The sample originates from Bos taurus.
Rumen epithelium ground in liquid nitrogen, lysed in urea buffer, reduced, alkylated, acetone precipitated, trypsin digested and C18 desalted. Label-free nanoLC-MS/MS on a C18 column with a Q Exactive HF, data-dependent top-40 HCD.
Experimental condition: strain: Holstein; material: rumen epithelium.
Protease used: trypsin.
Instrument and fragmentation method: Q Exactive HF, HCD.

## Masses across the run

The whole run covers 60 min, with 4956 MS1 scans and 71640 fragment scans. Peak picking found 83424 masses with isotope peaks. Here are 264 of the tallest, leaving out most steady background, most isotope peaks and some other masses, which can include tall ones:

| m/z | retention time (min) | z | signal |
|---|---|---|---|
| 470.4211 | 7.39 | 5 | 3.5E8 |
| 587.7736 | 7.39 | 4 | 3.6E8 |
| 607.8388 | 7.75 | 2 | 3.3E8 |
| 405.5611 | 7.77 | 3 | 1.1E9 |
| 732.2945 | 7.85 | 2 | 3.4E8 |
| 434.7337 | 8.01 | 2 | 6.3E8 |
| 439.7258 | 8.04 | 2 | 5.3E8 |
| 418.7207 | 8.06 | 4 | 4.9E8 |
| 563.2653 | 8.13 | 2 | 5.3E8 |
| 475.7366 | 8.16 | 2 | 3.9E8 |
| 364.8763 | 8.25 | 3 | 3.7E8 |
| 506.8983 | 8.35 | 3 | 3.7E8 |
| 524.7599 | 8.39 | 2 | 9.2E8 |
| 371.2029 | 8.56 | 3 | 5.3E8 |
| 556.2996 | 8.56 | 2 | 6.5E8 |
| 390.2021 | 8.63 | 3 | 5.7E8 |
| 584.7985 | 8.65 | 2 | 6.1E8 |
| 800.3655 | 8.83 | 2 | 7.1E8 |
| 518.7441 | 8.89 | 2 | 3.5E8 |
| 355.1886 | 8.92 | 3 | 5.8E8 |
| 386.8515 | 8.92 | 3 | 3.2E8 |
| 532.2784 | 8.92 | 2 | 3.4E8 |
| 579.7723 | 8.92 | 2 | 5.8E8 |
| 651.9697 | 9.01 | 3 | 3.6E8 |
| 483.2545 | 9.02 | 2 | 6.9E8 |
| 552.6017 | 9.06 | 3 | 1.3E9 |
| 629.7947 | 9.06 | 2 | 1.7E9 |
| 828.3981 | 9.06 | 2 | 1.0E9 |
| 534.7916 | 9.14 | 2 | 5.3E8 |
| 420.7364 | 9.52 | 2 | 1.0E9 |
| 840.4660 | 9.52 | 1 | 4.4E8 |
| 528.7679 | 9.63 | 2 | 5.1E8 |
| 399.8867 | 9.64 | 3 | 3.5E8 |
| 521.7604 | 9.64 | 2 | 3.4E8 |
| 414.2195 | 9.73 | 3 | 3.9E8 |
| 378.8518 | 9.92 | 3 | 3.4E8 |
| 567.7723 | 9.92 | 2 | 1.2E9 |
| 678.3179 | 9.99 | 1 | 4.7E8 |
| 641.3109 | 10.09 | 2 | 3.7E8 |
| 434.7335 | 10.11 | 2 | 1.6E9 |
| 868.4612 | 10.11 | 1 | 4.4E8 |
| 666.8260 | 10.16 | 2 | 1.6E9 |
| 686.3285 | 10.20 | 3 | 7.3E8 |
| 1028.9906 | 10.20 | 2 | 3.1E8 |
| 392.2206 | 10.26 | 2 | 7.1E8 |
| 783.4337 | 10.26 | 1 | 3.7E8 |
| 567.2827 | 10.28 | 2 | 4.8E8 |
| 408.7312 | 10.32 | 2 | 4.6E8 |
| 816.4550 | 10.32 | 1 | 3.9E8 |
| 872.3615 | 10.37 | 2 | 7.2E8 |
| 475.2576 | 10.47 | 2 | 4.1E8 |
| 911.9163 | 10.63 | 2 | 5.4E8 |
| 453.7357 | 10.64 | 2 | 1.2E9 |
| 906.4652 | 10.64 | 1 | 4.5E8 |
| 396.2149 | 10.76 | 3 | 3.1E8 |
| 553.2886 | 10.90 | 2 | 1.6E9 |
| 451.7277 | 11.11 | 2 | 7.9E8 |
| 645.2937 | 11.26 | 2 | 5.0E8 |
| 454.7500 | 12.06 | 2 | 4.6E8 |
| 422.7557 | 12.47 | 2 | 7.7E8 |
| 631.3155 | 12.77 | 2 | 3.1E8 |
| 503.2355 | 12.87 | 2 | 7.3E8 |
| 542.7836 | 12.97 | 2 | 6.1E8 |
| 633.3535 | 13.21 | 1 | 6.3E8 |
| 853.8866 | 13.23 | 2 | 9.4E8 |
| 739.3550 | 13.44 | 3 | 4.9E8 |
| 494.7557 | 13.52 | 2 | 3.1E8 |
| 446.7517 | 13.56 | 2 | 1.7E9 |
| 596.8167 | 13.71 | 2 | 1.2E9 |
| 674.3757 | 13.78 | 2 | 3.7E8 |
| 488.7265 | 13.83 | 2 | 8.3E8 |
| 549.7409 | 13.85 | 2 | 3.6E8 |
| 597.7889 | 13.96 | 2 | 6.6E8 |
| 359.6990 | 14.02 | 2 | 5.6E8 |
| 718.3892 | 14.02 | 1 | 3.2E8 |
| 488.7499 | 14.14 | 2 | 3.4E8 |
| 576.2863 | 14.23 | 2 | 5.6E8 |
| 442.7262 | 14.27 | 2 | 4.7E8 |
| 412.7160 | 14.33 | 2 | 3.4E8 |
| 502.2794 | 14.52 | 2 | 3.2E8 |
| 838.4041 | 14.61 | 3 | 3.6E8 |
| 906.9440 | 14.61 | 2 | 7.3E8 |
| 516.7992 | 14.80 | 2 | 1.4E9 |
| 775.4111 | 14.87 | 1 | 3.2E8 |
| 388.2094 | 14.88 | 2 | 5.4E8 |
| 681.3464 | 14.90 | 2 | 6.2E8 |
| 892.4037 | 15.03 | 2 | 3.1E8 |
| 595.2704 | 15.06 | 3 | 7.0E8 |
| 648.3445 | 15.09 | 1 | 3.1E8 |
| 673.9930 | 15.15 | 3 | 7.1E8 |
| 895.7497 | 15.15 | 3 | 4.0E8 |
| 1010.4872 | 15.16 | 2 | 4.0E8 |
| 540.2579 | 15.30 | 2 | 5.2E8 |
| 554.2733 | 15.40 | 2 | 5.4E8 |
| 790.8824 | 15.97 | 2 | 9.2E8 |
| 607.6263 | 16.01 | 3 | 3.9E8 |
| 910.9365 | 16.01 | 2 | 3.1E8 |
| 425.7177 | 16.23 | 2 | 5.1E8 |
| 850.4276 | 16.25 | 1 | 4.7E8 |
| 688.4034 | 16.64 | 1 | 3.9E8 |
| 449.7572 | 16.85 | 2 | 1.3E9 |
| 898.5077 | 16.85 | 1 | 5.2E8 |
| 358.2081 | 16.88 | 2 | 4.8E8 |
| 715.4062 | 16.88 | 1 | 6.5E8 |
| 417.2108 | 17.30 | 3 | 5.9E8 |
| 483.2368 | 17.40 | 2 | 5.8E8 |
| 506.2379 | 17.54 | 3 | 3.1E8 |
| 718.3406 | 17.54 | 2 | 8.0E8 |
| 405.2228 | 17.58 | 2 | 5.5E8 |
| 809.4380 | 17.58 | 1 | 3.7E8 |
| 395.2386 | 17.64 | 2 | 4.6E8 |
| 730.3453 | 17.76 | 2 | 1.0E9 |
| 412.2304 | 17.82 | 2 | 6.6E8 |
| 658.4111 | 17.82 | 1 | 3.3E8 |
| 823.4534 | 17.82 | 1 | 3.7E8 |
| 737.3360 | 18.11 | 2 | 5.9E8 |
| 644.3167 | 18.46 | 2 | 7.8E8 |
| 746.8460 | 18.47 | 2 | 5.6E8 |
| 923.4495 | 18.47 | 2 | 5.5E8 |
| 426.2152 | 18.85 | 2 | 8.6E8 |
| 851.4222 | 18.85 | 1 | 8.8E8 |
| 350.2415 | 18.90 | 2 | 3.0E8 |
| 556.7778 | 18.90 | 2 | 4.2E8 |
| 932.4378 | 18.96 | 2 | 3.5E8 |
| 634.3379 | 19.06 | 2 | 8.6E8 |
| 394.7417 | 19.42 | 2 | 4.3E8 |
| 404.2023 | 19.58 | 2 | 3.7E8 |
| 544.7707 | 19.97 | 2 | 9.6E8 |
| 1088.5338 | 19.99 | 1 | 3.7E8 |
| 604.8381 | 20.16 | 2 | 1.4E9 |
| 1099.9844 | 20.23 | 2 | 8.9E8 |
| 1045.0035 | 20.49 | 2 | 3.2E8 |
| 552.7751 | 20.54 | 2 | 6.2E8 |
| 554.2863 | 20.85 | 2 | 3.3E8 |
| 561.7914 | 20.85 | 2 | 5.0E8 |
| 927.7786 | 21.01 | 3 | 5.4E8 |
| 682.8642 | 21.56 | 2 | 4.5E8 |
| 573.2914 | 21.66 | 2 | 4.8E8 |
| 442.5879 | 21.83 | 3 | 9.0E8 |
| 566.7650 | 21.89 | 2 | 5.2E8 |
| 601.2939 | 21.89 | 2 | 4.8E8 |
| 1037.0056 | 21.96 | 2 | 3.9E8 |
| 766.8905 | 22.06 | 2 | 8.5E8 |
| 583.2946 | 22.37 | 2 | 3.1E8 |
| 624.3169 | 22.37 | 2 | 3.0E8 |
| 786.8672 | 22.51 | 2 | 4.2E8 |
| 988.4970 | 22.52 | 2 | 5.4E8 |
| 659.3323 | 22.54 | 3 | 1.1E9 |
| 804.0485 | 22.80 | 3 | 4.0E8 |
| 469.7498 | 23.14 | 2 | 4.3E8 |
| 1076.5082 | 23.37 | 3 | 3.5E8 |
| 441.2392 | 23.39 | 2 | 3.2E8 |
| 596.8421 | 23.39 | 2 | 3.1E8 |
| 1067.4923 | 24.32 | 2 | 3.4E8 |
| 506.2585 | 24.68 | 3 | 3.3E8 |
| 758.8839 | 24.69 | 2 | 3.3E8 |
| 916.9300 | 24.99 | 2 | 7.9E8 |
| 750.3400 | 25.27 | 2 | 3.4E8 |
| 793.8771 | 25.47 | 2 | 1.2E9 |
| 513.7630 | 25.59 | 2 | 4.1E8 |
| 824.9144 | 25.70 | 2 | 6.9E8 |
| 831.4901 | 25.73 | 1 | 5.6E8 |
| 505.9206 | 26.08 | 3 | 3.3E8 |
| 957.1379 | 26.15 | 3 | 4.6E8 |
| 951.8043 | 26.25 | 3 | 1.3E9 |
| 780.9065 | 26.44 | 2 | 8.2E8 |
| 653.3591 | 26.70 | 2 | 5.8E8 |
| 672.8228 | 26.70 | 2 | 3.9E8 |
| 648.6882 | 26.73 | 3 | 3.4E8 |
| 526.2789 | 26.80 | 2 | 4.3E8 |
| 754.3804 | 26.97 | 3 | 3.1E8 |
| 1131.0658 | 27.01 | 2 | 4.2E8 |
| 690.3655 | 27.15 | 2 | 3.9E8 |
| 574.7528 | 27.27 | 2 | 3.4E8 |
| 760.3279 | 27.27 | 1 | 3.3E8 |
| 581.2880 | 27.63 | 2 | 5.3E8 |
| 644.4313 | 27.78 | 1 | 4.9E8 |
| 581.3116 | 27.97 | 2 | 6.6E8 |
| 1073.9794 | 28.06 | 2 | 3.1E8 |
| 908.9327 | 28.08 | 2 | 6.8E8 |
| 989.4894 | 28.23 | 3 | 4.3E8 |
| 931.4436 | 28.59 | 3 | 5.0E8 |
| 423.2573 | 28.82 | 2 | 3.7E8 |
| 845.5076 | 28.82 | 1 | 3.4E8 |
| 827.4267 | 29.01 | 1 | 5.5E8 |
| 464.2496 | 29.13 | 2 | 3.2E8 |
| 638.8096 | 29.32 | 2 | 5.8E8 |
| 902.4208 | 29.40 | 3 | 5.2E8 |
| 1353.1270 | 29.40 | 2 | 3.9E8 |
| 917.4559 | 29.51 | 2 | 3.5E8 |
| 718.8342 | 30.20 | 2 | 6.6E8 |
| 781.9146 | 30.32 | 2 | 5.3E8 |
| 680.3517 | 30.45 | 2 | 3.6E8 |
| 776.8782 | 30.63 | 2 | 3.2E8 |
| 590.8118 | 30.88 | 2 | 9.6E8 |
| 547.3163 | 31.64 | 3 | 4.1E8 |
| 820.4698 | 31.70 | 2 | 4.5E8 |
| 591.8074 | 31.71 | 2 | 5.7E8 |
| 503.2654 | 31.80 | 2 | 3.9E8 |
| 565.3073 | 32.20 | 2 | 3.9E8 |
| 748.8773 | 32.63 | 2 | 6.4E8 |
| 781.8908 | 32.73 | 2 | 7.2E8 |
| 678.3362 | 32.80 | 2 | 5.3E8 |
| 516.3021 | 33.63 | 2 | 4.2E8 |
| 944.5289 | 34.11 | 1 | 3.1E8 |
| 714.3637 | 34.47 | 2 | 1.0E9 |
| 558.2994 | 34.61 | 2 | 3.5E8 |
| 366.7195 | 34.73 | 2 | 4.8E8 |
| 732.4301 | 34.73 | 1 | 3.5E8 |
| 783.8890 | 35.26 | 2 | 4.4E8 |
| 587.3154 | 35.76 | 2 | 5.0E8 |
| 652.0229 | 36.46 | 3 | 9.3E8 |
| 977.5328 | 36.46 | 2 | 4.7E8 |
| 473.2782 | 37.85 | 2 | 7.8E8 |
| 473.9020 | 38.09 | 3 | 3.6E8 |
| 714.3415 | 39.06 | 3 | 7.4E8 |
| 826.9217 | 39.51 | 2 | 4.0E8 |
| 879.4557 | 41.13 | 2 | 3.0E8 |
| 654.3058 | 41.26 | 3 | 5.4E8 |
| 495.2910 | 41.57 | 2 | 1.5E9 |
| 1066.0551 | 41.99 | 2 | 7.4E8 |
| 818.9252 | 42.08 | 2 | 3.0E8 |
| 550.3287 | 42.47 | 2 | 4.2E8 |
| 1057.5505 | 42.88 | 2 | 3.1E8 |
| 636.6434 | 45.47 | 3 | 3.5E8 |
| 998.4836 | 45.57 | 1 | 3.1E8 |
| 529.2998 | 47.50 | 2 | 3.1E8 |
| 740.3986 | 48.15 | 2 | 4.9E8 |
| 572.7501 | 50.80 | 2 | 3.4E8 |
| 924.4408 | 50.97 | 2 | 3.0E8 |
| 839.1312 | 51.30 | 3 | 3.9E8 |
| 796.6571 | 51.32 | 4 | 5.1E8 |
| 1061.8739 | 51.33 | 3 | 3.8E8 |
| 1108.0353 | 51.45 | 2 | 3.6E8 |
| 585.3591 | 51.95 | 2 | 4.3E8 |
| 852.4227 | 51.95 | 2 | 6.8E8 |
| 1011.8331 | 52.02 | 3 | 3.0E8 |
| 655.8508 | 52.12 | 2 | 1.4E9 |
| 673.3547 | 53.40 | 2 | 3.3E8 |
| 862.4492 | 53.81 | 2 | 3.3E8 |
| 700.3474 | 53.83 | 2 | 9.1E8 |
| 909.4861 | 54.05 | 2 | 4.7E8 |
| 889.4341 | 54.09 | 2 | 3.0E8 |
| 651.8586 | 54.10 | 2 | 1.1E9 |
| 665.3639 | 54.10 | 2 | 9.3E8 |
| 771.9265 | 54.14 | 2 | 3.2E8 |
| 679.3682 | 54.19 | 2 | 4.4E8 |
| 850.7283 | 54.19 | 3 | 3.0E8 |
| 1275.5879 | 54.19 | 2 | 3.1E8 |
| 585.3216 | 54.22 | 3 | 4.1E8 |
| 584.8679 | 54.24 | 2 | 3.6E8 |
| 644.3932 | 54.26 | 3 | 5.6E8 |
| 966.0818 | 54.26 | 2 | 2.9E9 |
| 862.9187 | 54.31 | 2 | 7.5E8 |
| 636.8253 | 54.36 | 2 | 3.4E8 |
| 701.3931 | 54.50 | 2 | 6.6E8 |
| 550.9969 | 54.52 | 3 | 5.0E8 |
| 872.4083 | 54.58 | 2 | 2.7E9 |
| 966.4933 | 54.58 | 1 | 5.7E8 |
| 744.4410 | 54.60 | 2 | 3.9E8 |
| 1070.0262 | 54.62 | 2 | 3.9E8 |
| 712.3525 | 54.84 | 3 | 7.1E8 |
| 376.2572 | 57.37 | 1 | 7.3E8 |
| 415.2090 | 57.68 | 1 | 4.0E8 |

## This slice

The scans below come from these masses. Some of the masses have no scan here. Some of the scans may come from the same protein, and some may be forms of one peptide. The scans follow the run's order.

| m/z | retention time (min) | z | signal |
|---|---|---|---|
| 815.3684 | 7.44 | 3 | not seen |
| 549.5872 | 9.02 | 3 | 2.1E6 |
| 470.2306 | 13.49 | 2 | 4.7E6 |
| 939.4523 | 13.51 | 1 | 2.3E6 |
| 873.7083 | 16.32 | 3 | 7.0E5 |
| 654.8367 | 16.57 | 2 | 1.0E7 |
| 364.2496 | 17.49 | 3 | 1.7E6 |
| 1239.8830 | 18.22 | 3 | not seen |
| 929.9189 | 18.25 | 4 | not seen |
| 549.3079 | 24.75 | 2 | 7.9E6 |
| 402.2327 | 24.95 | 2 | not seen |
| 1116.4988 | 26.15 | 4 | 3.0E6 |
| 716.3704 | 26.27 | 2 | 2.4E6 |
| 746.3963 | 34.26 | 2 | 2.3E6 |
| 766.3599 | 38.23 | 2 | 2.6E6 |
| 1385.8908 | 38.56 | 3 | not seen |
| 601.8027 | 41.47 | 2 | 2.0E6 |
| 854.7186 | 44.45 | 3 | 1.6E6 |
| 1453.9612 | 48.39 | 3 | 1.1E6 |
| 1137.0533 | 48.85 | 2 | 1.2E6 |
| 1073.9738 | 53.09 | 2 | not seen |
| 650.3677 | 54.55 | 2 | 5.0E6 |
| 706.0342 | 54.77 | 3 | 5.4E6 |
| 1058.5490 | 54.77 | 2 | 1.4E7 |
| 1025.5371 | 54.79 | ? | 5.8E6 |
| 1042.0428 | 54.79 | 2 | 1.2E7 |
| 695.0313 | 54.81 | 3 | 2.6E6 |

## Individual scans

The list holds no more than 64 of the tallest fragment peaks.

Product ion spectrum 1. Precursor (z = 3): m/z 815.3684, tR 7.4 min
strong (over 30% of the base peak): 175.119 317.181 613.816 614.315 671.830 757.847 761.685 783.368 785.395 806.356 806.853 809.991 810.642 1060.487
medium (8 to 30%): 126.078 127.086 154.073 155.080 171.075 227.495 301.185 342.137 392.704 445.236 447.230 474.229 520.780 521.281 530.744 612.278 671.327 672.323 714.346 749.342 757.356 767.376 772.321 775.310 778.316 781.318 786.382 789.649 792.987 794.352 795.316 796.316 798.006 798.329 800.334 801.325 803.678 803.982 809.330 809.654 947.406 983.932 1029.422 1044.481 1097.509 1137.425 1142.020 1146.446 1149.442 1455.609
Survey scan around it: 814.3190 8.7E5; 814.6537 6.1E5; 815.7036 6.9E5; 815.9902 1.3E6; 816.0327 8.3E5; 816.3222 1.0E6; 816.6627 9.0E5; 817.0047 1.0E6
First choice: unassigned

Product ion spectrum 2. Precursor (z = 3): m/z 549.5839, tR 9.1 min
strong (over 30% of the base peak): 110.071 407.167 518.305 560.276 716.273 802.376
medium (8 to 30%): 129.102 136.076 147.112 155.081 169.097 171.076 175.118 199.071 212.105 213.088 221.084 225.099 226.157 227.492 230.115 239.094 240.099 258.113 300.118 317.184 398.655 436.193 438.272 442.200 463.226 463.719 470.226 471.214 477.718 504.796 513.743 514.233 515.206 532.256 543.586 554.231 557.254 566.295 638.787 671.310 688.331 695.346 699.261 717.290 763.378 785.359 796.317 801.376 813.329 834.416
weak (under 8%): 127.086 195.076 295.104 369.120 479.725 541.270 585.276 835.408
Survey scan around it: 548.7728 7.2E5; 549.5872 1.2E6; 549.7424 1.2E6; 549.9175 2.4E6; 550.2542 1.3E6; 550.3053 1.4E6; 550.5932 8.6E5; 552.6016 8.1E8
First choice: QEIYSSHNQPSSGGR
Confidence: highly likely, 90%
Alternatives: n/a
Matched peaks: 560.28 is y6; 110.07 is immonium H; 802.38 is y8; 136.08 is immonium Y; 688.33 is y7; 638.79 is y12(2+); 175.12 is y1; 240.10 is b2-18; 470.23 is y9(2+); 557.25 is y11(2+); 230.12 is a2; 471.21 is b8-18(2+); 785.36 is y8-17; 463.23 is y5; 513.74 is y10(2+); 258.11 is b2; 543.59 is precursor-18(3+); 671.31 is y7-17

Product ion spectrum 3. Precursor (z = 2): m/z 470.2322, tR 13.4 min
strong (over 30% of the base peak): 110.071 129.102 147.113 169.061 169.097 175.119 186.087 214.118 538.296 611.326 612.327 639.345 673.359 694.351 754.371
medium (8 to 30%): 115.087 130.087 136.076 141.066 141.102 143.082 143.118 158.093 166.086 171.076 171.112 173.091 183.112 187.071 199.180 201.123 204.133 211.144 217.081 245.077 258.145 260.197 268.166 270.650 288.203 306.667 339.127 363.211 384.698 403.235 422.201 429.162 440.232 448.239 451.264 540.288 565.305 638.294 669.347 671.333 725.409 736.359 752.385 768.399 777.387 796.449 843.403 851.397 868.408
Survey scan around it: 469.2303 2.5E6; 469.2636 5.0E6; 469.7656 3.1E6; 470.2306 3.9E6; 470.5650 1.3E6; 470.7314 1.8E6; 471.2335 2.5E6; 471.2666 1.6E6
First choice: ANDTSYIR
Confidence: almost certain, 99%
Alternatives: n/a
Matched peaks: 754.37 is y6; 538.30 is y4; 175.12 is y1; 639.35 is y5; 186.09 is b2; 169.06 is b2-17; 451.26 is y3; 136.08 is immonium Y; 158.09 is a2; 288.20 is y2; 736.36 is y6-18; 868.41 is y7

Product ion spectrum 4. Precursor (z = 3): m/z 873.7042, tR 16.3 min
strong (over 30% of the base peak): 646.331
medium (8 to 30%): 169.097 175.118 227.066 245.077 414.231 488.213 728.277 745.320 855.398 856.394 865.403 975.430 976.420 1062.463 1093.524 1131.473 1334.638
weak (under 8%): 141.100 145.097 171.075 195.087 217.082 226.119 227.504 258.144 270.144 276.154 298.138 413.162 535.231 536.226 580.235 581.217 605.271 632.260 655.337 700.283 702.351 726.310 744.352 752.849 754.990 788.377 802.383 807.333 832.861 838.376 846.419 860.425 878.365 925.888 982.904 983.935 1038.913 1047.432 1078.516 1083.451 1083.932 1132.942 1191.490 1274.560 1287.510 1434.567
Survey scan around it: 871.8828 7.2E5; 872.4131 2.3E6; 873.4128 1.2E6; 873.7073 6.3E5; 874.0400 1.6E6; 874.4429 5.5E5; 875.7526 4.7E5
First choice: EDLPAENGETKN(deam)EESPASDEAEEK
Confidence: more likely than not, 70%
Alternatives: EDLPAEN(deam)GETKNEESPASDEAEEK, less likely, 20%
Matched peaks under the best match: 245.08 is b2; 975.43 is y9; 1131.47 is y21(2+); 1062.46 is y10; 227.07 is b2-18; 488.21 is y9(2+); 807.33 is y7; 1191.49 is y11; 925.89 is y17(2+); 298.14 is int. PAE; 276.15 is y2; 258.14 is y2-18; 1047.43 is y19(2+); 217.08 is a2; 982.90 is y18(2+); 878.37 is y8; 605.27 is y5; 1038.91 is y19-17(2+); 832.86 is y15(2+)

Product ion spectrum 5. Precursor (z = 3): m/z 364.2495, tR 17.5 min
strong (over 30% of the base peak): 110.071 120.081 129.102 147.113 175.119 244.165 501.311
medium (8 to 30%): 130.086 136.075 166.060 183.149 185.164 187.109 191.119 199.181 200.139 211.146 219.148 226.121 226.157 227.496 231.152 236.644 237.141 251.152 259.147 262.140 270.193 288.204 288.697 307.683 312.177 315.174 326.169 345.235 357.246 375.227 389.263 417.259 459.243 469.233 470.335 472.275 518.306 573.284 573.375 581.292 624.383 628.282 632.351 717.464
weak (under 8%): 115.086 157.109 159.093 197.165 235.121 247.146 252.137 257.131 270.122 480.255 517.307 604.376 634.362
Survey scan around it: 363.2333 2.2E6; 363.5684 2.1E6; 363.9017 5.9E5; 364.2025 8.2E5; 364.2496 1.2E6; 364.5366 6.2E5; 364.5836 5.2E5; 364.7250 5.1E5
First choice: KKPPGLLLPK
Confidence: almost certain, 99%
Alternatives: n/a
Matched peaks: 129.10 is b2(2+); 244.17 is y2; 147.11 is y1; 130.09 is y1-17; 226.16 is b4(2+); 357.25 is y3; 470.34 is y4; 717.46 is b7-17; 604.38 is b6-17; 252.14 is int. PPG

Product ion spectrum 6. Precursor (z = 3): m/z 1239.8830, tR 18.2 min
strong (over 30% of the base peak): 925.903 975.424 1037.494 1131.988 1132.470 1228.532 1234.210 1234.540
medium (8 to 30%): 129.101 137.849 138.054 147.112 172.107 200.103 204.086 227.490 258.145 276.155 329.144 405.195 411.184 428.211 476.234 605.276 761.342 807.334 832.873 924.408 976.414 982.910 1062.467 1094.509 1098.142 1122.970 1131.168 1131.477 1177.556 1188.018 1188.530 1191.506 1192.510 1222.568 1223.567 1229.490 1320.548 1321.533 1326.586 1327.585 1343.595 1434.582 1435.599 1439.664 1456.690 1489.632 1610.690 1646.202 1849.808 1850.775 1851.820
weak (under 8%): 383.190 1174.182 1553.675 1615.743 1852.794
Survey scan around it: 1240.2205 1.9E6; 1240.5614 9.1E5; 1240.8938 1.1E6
First choice: QAEVANQETKEDLPAEN(deam)GETKNEESPASDEAEEK
Confidence: highly likely, 95%
Alternatives: n/a
Matched peaks: 1234.54 is precursor-17(3+) 13C; 1131.99 is y21(2+) 13C; 975.42 is y9; 1234.21 is precursor-17(3+); 329.14 is b3; 1131.48 is y21(2+); 200.10 is b2; 276.16 is y2; 1434.58 is y13; 476.23 is y4; 1456.69 is b13; 605.28 is y5; 258.15 is y2-18; 1851.82 is b17-17; 982.91 is y18(2+); 1192.51 is y11 13C; 1122.97 is y21-17(2+); 1320.55 is y12; 1439.66 is b13-17; 1327.59 is b12-17 13C; 807.33 is y7; 1188.02 is y22(2+); 411.18 is b4-17; 1343.60 is b12; 1326.59 is b12-17; 1191.51 is y11; 129.10 is y1-18; 428.21 is b4; 147.11 is y1; 405.20 is y3; 172.11 is a2

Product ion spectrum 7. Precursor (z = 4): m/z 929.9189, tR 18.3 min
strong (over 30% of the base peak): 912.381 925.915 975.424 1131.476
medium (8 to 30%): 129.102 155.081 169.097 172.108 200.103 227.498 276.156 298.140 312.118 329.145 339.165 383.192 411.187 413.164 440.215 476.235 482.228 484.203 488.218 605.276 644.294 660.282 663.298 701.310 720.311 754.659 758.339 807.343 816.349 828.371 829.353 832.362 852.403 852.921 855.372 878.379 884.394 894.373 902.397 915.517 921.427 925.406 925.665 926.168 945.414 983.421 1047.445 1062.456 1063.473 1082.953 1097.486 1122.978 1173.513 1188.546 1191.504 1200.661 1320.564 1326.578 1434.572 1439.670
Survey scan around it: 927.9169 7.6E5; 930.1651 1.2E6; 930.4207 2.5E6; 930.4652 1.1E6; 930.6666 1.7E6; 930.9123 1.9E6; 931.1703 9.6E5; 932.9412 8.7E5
Compared with scan 6, the neutral mass is about 0.98 Da lighter. Shared peaks include that scan's y2, y4, y5, y7, y9, y11, y12 and y13.
First choice: QAEVANQETKEDLPAENGETKNEESPASDEAEEK
Confidence: highly likely, 90%
Alternatives: n/a
Matched peaks: 925.92 is b17-17(2+); 975.42 is y9; 1062.46 is y10; 1326.58 is b12-17; 172.11 is a2; 1434.57 is y13; 488.22 is y9(2+); 329.15 is b3; 663.30 is b12-18(2+); 925.41 is y17(2+); 200.10 is b2; 925.67 is precursor-17(4+); 298.14 is int. PAE; 129.10 is y1-18; 411.19 is b4-17; 832.36 is y15(2+); 1191.50 is y11; 807.34 is y7; 1439.67 is b13-17; 312.12 is b3-17; 276.16 is y2; 605.28 is y5; 720.31 is y6; 476.24 is y4; 1320.56 is y12; 878.38 is y8; 1173.51 is y11-18; 482.23 is b5-17

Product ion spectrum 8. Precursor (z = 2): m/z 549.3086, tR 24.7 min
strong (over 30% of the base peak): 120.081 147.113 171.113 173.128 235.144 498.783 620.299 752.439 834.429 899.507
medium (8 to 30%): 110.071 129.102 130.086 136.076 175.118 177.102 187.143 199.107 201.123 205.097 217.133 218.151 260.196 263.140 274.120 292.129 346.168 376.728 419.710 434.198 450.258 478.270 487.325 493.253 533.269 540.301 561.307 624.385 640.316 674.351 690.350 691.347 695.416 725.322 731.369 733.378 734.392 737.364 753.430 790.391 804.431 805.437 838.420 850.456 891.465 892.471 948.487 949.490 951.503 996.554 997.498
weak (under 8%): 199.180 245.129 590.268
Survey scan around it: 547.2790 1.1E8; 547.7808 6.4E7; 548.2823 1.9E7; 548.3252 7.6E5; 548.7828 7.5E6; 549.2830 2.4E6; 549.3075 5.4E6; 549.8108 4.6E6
First choice: TPFGAHGGLLK
Confidence: more likely than not, 75%
Alternatives: n/a
Matched peaks: 120.08 is immonium F; 498.78 is y10(2+); 899.51 is y9; 752.44 is y8; 147.11 is y1; 171.11 is a2; 205.10 is int. FG; 450.26 is y9(2+); 199.11 is b2; 217.13 is int. PF-28; 624.39 is y6; 177.10 is int. FG-28; 129.10 is y1-18; 487.33 is y5; 130.09 is y1-17; 838.42 is b9; 110.07 is immonium H; 260.20 is y2; 695.42 is y7; 540.30 is precursor-18(2+); 951.50 is b10; 996.55 is y10; 376.73 is y8(2+); 419.71 is b9(2+); 245.13 is int. PF

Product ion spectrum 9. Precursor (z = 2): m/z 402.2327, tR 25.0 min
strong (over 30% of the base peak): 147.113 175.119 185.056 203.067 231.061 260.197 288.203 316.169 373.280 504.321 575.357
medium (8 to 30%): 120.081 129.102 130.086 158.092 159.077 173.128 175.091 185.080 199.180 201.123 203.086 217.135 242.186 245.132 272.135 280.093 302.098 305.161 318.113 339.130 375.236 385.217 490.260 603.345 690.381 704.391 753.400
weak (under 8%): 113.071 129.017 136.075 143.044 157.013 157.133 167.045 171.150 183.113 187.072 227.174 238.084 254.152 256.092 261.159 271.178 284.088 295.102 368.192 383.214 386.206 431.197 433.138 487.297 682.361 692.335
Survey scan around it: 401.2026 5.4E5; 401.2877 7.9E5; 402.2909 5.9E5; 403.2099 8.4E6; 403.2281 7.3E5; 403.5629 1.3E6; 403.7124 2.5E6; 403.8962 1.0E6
First choice: VTLDSLR
Confidence: highly likely, 90%
Alternatives: n/a
Matched peaks: 288.20 is y2; 175.12 is y1; 603.35 is y5; 704.39 is y6; 158.09 is y1-17; 201.12 is b2; 173.13 is a2; 490.26 is y4; 375.24 is y3; 271.18 is y2-17; 183.11 is b2-18
Further peaks fit a co-eluting peptide: DDAMLLK, 2+, precursor 403.21. Ions: 147.11 is y1; 231.06 is b2; 260.20 is y2; 302.10 is b3; 373.28 is y3; 433.14 is b4; 504.32 is y4; 575.36 is y5; 690.38 is y6

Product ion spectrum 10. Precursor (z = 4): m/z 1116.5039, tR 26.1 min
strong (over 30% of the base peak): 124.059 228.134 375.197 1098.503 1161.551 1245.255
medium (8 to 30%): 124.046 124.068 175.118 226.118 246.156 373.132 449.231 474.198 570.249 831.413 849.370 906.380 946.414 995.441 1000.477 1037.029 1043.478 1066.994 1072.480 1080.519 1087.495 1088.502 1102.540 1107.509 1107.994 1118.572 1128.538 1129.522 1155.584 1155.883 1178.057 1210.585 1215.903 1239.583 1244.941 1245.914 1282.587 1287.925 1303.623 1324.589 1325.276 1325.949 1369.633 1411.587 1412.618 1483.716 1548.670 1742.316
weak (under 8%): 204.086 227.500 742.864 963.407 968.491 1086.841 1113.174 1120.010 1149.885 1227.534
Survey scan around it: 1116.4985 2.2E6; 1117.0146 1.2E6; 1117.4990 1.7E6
First choice: LNMDQESYPQIQC(cam)NHHIVQQPQIIHSPHC(cam)EQSHSSQK
Confidence: highly likely, 90%
Alternatives: n/a
Matched peaks: 1161.55 is y29(3+); 228.13 is b2; 1324.59 is y11; 1000.48 is y17(2+); 1411.59 is y12; 1215.90 is y30(3+); 1178.06 is y20(2+); 474.20 is b4; 1412.62 is y35(3+); 1548.67 is y13; 1287.93 is y32(3+); 449.23 is y4; 1244.94 is y31(3+); 1128.54 is y19(2+); 373.13 is int. DQE; 1120.01 is y19-17(2+); 1227.53 is y10

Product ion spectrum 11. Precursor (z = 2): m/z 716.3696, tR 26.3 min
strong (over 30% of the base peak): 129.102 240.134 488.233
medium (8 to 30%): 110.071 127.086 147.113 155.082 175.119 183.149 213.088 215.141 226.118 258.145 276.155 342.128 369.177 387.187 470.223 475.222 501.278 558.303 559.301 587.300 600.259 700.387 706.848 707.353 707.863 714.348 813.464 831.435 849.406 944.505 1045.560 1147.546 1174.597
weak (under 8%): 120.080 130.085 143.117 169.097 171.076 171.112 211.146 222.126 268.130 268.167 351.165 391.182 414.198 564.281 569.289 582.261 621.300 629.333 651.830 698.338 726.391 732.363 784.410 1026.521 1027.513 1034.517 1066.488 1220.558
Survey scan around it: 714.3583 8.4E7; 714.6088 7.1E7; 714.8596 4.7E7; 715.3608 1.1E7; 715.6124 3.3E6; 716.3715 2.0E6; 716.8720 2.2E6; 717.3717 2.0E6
First choice: EKETMIIVPDEK
Confidence: almost certain, 99%
Alternatives: n/a
Matched peaks: 488.23 is b4; 129.10 is y1-18; 240.13 is b2-18; 258.15 is b2; 276.16 is y2; 587.30 is y5; 387.19 is b3; 147.11 is y1; 700.39 is y6; 1045.56 is y9; 813.46 is y7; 944.51 is b8; 1174.60 is y10; 470.22 is b4-18; 369.18 is b3-18; 714.35 is b6-18; 342.13 is int. PDE; 475.22 is int. ETMI; 707.86 is precursor-17(2+); 213.09 is int. PD; 732.36 is b6; 391.18 is y3; 569.29 is y5-18; 130.09 is y1-17

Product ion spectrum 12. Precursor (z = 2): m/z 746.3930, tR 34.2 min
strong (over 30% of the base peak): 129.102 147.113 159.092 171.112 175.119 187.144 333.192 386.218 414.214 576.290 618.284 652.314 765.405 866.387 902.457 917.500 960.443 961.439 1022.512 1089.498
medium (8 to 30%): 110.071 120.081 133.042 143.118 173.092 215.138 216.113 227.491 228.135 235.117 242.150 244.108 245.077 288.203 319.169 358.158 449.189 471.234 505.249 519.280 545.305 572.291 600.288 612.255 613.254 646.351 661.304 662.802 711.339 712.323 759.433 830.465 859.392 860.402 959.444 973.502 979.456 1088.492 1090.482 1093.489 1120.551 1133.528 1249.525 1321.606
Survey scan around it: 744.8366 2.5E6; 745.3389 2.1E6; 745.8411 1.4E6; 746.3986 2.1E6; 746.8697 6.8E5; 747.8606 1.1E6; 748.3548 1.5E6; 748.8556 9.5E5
First choice: LEKLEELTMDAAK isolated at M+1
Confidence: less likely, 25%
Alternatives: TLRSGMATRTPSGR isolated at M+1, less likely, 15%
Matched peaks under the best match: 618.28 is y6-18; 129.10 is y1-18; 147.11 is y1; 215.14 is a2; 860.40 is y8-18; 1120.55 is y10

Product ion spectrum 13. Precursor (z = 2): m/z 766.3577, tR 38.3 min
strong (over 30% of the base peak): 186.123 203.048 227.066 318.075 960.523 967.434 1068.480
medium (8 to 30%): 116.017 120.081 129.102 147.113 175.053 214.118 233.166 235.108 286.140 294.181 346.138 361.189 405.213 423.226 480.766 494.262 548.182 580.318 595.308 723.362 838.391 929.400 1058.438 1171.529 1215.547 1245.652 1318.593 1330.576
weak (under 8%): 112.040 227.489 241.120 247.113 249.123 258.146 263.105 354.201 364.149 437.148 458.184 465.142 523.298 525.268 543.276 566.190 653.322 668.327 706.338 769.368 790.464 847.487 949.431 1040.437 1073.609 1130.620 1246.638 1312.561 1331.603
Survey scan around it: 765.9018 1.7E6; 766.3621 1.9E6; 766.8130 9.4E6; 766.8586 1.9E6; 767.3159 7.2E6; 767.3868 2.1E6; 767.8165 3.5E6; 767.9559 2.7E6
First choice: NVFIEC(cam)TGTDFTK
Confidence: almost certain, 98%
Alternatives: n/a
Matched peaks: 186.12 is a2; 120.08 is immonium F; 214.12 is b2; 1058.44 is y9; 147.11 is y1; 1318.59 is y11; 361.19 is b3; 1171.53 is y10; 129.10 is y1-18; 929.40 is y8; 769.37 is y7; 668.33 is y6; 1040.44 is y9-18

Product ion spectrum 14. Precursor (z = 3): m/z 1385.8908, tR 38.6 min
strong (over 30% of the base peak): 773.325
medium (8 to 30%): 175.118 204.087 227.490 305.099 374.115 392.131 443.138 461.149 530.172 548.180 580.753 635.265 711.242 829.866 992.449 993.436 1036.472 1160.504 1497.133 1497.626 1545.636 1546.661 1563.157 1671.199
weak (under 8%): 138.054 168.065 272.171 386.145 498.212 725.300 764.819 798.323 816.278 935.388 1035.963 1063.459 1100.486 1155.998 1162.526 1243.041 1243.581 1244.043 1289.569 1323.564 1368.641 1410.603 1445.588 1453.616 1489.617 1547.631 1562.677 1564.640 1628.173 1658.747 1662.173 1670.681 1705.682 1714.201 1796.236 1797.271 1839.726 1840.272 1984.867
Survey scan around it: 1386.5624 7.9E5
First choice: (ac)-MMSSSYSSEMSSSSC(cam)GTQQSPEVLPC(cam)QPQHYHC(cam)YR
Confidence: almost certain, 99%
Alternatives: n/a
Matched peaks: 773.33 is y11(2+); 1160.50 is y8; 1545.64 is y11; 829.87 is y12(2+); 392.13 is b3; 711.24 is b6-18; 992.45 is y15(2+); 305.10 is b2; 1497.63 is y25(2+) 13C; 548.18 is b5-18; 461.15 is b4-18; 635.27 is y4; 1036.47 is y16(2+) 13C; 580.75 is y8(2+); 175.12 is y1; 1497.13 is y25(2+); 374.12 is b3-18; 1714.20 is y29(2+); 498.21 is y3; 798.32 is y5; 1453.62 is y24(2+); 816.28 is b7; 1035.96 is y16(2+); 386.15 is int. PC(cam)Q; 935.39 is y6; 1670.68 is y28(2+); 1562.68 is y26(2+); 1063.46 is y7; 1658.75 is y12; 764.82 is y11-17(2+); 1705.68 is y29-17(2+); 1662.17 is y28-17(2+); 1243.04 is y20(2+)

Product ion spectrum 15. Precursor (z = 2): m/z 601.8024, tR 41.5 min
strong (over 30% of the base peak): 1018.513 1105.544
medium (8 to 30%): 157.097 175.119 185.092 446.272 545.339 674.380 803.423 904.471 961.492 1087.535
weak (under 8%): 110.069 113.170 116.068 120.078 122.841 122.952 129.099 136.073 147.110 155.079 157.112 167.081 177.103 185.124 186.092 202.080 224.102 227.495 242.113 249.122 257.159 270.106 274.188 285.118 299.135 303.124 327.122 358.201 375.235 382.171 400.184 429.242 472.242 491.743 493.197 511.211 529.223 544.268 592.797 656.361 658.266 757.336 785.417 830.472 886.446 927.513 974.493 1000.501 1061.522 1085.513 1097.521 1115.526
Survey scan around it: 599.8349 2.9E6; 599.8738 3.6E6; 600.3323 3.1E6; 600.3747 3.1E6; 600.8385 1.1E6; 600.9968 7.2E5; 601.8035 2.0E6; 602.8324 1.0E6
First choice: not identified

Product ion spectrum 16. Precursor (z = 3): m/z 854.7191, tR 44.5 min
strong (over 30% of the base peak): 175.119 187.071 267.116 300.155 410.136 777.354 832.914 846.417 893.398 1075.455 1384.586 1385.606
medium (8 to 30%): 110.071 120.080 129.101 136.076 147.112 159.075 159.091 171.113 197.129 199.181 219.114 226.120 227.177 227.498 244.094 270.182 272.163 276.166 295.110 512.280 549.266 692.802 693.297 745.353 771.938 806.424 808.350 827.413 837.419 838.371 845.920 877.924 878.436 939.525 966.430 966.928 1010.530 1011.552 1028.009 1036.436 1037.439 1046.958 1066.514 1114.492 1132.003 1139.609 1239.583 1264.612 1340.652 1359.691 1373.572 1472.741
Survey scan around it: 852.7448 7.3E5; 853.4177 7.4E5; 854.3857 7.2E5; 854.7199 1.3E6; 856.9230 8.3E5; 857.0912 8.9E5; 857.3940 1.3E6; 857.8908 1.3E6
First choice: GELLGC(cam)FGLTEPN(deam)HGSDPSGMETR
Confidence: about even, 50%
Alternatives: n/a
Matched peaks: 777.35 is b7; 300.16 is b3; 187.07 is b2; 175.12 is y1; 1075.46 is y20(2+); 1385.61 is y13; 893.40 is b17(2+); 110.07 is immonium H; 966.93 is y18(2+); 693.30 is y13(2+); 1037.44 is y10 13C; 276.17 is y2; 1036.44 is y10; 120.08 is immonium F; 272.16 is a3; 808.35 is y15(2+); 1046.96 is y19(2+); 159.08 is a2; 1132.00 is y21(2+)

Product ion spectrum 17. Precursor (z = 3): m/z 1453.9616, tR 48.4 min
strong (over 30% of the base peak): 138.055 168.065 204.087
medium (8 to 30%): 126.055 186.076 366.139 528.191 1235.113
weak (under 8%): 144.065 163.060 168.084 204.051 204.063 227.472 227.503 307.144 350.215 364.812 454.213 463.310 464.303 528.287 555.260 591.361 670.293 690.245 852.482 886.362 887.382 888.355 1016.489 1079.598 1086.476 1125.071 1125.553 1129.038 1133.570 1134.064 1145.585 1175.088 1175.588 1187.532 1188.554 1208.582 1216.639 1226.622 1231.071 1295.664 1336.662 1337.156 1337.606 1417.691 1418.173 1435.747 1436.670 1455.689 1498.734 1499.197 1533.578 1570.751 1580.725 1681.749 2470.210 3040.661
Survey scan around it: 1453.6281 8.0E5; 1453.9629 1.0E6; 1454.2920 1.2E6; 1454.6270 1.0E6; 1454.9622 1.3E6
First choice: VIHLQFNNITSITDDTFC(cam)K plus an N-glycan near 2093 Da; its composition is open, taking the precursor as the M+1 isotope peak
Confidence: highly likely, 90%
Alternatives: n/a
Matched peaks: 204.09 is oxonium HexNAc; 168.07 is oxonium HexNAc-2H2O; 138.06 is oxonium HexNAc fragment; 186.08 is oxonium HexNAc-H2O; 528.19 is oxonium Hex2HexNAc; 366.14 is oxonium HexHexNAc; 1235.11 is Y1(2+); 1134.06 is Y0(2+) 13C; 1337.16 is Y2(2+) 13C; 1133.57 is Y0(2+); 1187.53 is y10; 1336.66 is Y2(2+); 350.22 is b3; 144.07 is oxonium HexNAc fragment; 886.36 is y7; 555.26 is y4; 670.29 is y5; 1417.69 is Y3(2+); 1086.48 is y9; 463.31 is b4; 307.14 is y2; 591.36 is b5; 454.21 is y3; 1079.60 is b9; 852.48 is b7

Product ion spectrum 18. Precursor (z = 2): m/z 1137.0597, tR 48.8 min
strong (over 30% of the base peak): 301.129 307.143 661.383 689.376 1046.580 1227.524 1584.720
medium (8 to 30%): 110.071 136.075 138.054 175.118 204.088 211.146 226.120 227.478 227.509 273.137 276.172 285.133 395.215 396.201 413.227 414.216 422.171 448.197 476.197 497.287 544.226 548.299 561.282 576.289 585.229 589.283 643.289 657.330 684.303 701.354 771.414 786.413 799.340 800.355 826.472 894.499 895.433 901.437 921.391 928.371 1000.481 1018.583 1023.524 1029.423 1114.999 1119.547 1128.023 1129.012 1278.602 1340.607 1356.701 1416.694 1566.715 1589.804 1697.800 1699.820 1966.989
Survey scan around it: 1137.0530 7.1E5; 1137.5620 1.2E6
First choice: KFHYLPFLPTTEDVYDC(cam)K
Confidence: highly likely, 90%
Alternatives: n/a
Matched peaks: 1584.72 is y13; 689.38 is b5; 1227.52 is y10; 307.14 is y2; 661.38 is a5; 301.13 is int. HY; 1046.58 is b8; 576.29 is b4; 585.23 is y4; 396.20 is b3-17; 110.07 is immonium H; 413.23 is b3; 684.30 is y5; 544.23 is int. PTTED; 395.22 is b3-18; 414.22 is int. HYL; 448.20 is int. FHY; 422.17 is y3; 1697.80 is y14; 1340.61 is y11; 799.34 is y6; 285.13 is int. FH; 548.30 is a4; 561.28 is int. FHYL; 136.08 is immonium Y; 273.14 is int. HY-28; 276.17 is b2; 211.15 is int. LP; 928.37 is y7; 1966.99 is b16; 1566.72 is y13-18; 1018.58 is a8; 1029.42 is y8; 1589.80 is b13; 643.29 is int. PTTEDV; 786.41 is b13-18(2+)

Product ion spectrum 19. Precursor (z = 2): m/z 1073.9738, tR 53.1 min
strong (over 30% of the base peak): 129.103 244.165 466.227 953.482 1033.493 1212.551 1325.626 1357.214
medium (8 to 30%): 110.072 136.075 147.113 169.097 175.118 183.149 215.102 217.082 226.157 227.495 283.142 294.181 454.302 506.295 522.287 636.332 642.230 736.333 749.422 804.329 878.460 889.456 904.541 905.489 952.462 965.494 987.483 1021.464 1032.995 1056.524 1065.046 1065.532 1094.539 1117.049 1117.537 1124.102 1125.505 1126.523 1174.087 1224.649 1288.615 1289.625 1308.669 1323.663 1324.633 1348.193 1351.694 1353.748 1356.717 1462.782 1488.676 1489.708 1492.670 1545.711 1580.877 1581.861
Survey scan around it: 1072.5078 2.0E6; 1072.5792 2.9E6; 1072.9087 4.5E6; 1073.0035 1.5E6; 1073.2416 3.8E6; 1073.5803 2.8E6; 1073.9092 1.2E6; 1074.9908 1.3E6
First choice: VDTDGNGYISC(cam)SELNDLFK
Confidence: highly likely, 90%
Alternatives: n/a
Matched peaks: 1212.55 is y10; 1325.63 is y11; 129.10 is y1-18; 636.33 is y5; 965.49 is y8; 1545.71 is y13; 294.18 is y2; 1125.51 is y9; 1488.68 is y12; 147.11 is y1; 215.10 is b2; 749.42 is y6; 878.46 is y7; 136.08 is immonium Y; 522.29 is y4; 642.23 is b7-17; 736.33 is y12-17(2+); 804.33 is b8-18

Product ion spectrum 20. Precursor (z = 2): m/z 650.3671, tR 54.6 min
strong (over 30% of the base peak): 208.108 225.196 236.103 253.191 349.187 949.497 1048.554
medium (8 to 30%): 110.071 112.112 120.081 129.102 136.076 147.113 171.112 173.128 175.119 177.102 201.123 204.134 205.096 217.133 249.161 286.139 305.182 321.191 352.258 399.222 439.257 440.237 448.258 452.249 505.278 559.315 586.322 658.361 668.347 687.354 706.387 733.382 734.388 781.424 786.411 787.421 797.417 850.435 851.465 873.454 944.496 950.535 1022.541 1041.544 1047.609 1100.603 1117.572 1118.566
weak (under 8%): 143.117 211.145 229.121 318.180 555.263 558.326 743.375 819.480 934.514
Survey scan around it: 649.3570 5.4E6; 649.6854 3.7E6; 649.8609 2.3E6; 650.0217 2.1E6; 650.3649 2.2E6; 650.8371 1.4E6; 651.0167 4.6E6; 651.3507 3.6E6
First choice: LDGLNLIDIWK
Confidence: highly likely, 90%
Alternatives: n/a
Matched peaks: 950.54 is b9-17; 286.14 is b3; 201.12 is a2; 147.11 is y1; 129.10 is y1-18; 399.22 is b4; 229.12 is b2

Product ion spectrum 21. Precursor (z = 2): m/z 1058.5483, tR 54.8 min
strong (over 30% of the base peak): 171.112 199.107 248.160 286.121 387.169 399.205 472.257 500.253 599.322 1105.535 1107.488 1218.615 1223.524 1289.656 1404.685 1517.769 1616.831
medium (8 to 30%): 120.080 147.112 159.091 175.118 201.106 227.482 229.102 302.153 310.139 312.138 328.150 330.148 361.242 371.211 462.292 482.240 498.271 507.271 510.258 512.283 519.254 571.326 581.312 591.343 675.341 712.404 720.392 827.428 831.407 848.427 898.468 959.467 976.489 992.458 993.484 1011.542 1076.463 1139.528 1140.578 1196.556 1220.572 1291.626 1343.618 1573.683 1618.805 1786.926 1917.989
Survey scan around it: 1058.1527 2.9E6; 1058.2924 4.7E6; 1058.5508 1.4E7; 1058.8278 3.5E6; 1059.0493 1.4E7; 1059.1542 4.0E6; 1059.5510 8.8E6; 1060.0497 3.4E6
First choice: TPMGIVLDALEQQEETITK
Confidence: almost certain, 99%
Alternatives: n/a
Matched peaks: 387.17 is b4; 1517.77 is y13; 1616.83 is y14; 500.25 is b5; 1404.69 is y12; 472.26 is a5; 599.32 is b6; 1289.66 is y11; 171.11 is a2; 199.11 is b2; 399.21 is int. PMGI; 1105.54 is y9; 1218.62 is y10; 286.12 is int. PMG; 248.16 is y2; 482.24 is b5-18; 498.27 is int. PMGIV; 976.49 is y8; 462.29 is y4; 581.31 is b6-18; 571.33 is a6; 827.43 is b8; 312.14 is b3-18; 848.43 is y7; 1786.93 is y16; 712.40 is b7; 330.15 is b3; 591.34 is y5; 959.47 is y8-17; 898.47 is b9; 1917.99 is y17; 831.41 is y7-17; 147.11 is y1; 1011.54 is b10; 229.10 is int. PM; 201.11 is int. PM-28; 302.15 is a3; 1140.58 is b11; 361.24 is y3

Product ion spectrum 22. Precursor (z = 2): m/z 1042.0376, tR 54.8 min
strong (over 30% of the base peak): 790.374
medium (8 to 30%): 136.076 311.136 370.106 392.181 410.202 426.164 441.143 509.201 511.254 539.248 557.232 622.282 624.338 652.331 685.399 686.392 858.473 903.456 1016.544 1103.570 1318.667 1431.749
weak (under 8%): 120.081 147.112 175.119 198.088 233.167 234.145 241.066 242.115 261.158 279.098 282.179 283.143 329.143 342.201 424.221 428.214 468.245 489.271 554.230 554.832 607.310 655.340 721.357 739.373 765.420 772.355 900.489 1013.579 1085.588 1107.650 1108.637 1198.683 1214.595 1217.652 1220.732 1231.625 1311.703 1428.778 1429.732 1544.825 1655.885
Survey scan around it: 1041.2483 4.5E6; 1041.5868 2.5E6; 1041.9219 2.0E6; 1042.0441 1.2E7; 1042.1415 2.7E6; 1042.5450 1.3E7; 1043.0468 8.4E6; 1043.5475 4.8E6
First choice: LDYFLLSQSLLPALC(cam)DSK
Confidence: almost certain, 99%
Alternatives: n/a
Matched peaks: 790.37 is y7; 311.14 is int. YF; 1318.67 is y12; 903.46 is y8; 539.25 is b4; 392.18 is b3; 509.20 is y4; 1103.57 is y10; 652.33 is b5; 622.28 is y5; 426.16 is int. DYF; 1431.75 is y13; 136.08 is immonium Y; 624.34 is a5; 511.25 is a4; 1016.54 is y9; 261.16 is int. FL; 772.36 is y7-18; 283.14 is int. YF-28; 765.42 is b6; 424.22 is int. YFL; 1231.63 is y11; 607.31 is y11-18(2+); 120.08 is immonium F; 1214.60 is y11-17; 234.15 is y2; 282.18 is int. LPA; 1544.83 is y14; 279.10 is int. DY; 147.11 is y1

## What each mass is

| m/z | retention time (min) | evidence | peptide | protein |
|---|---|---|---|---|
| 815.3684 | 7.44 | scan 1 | unlabelled | - |
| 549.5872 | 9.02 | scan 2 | QEIYSSHNQPSSGGR | POF1B |
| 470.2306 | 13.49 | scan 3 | ANDTSYIR | OGN |
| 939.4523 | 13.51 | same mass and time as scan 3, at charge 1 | ANDTSYIR | OGN |
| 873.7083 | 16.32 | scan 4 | EDLPAENGETKN(deam)EESPASDEAEEK (site uncertain) | HMGN1 |
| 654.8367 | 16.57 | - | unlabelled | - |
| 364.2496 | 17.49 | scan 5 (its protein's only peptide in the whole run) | KKPPGLLLPK | ACAD11 (rests on one peptide) |
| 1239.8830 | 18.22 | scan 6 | QAEVANQETKEDLPAEN(deam)GETKNEESPASDEAEEK | HMGN1 |
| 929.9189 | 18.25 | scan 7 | QAEVANQETKEDLPAENGETKNEESPASDEAEEK | HMGN1 |
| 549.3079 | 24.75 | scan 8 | TPFGAHGGLLK (uncertain) | - |
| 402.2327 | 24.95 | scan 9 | VTLDSLR | ITGA1 |
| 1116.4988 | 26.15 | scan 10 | LNMDQESYPQIQC(cam)NHHIVQQPQIIHSPHC(cam)EQSHSSQK | POF1B |
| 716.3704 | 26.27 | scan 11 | EKETMIIVPDEK | OGN |
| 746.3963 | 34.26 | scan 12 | LEKLEELTMDAAK isolated at M+1 (only a guess) | NOP56, if the peptide is right |
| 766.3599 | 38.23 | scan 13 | NVFIEC(cam)TGTDFTK | FARSB |
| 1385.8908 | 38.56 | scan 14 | (ac)-MMSSSYSSEMSSSSC(cam)GTQQSPEVLPC(cam)QPQHYHC(cam)YR | POF1B |
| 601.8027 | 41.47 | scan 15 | unlabelled | - |
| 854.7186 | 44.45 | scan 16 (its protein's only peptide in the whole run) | GELLGC(cam)FGLTEPN(deam)HGSDPSGMETR (only a guess) | GCDH, if the peptide is right (rests on one peptide) |
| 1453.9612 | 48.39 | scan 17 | VIHLQFNNITSITDDTFC(cam)K carrying about 2093 Da of N-glycan of unsettled composition, taking the precursor as the M+1 isotope peak | OGN |
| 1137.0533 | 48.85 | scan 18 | KFHYLPFLPTTEDVYDC(cam)K | BOLA-DRA |
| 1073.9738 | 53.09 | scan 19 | VDTDGNGYISC(cam)SELNDLFK | LCP1 |
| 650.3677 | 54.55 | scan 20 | LDGLNLIDIWK | ALPL |
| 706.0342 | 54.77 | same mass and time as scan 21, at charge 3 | TPMGIVLDALEQQEETITK | ARL6IP5 |
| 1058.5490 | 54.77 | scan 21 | TPMGIVLDALEQQEETITK | ARL6IP5 |
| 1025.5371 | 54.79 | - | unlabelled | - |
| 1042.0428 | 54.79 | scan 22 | LDYFLLSQSLLPALC(cam)DSK | a variant or close relative of APEX1 |
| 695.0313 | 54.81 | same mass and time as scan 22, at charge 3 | LDYFLLSQSLLPALC(cam)DSK | a variant or close relative of APEX1 |

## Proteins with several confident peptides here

- Scans 2, 10 and 14: 3 peptides of POF1B actin binding protein (POF1B, A0A3Q1M9P6). These scans cover residues 1-35, 185-221 and 538-552 of its 598 residues.
- Scans 3, 11 and 17: 3 peptides of Mimecan (OGN, P19879). These scans cover residues 59-70 and 239-265 of its 299 residues.
- Scans 4, 6 and 7: 2 peptides of Non-histone chromosomal protein HMG-14 (HMGN1, P02316). These scans cover residues 63-96 of its 101 residues.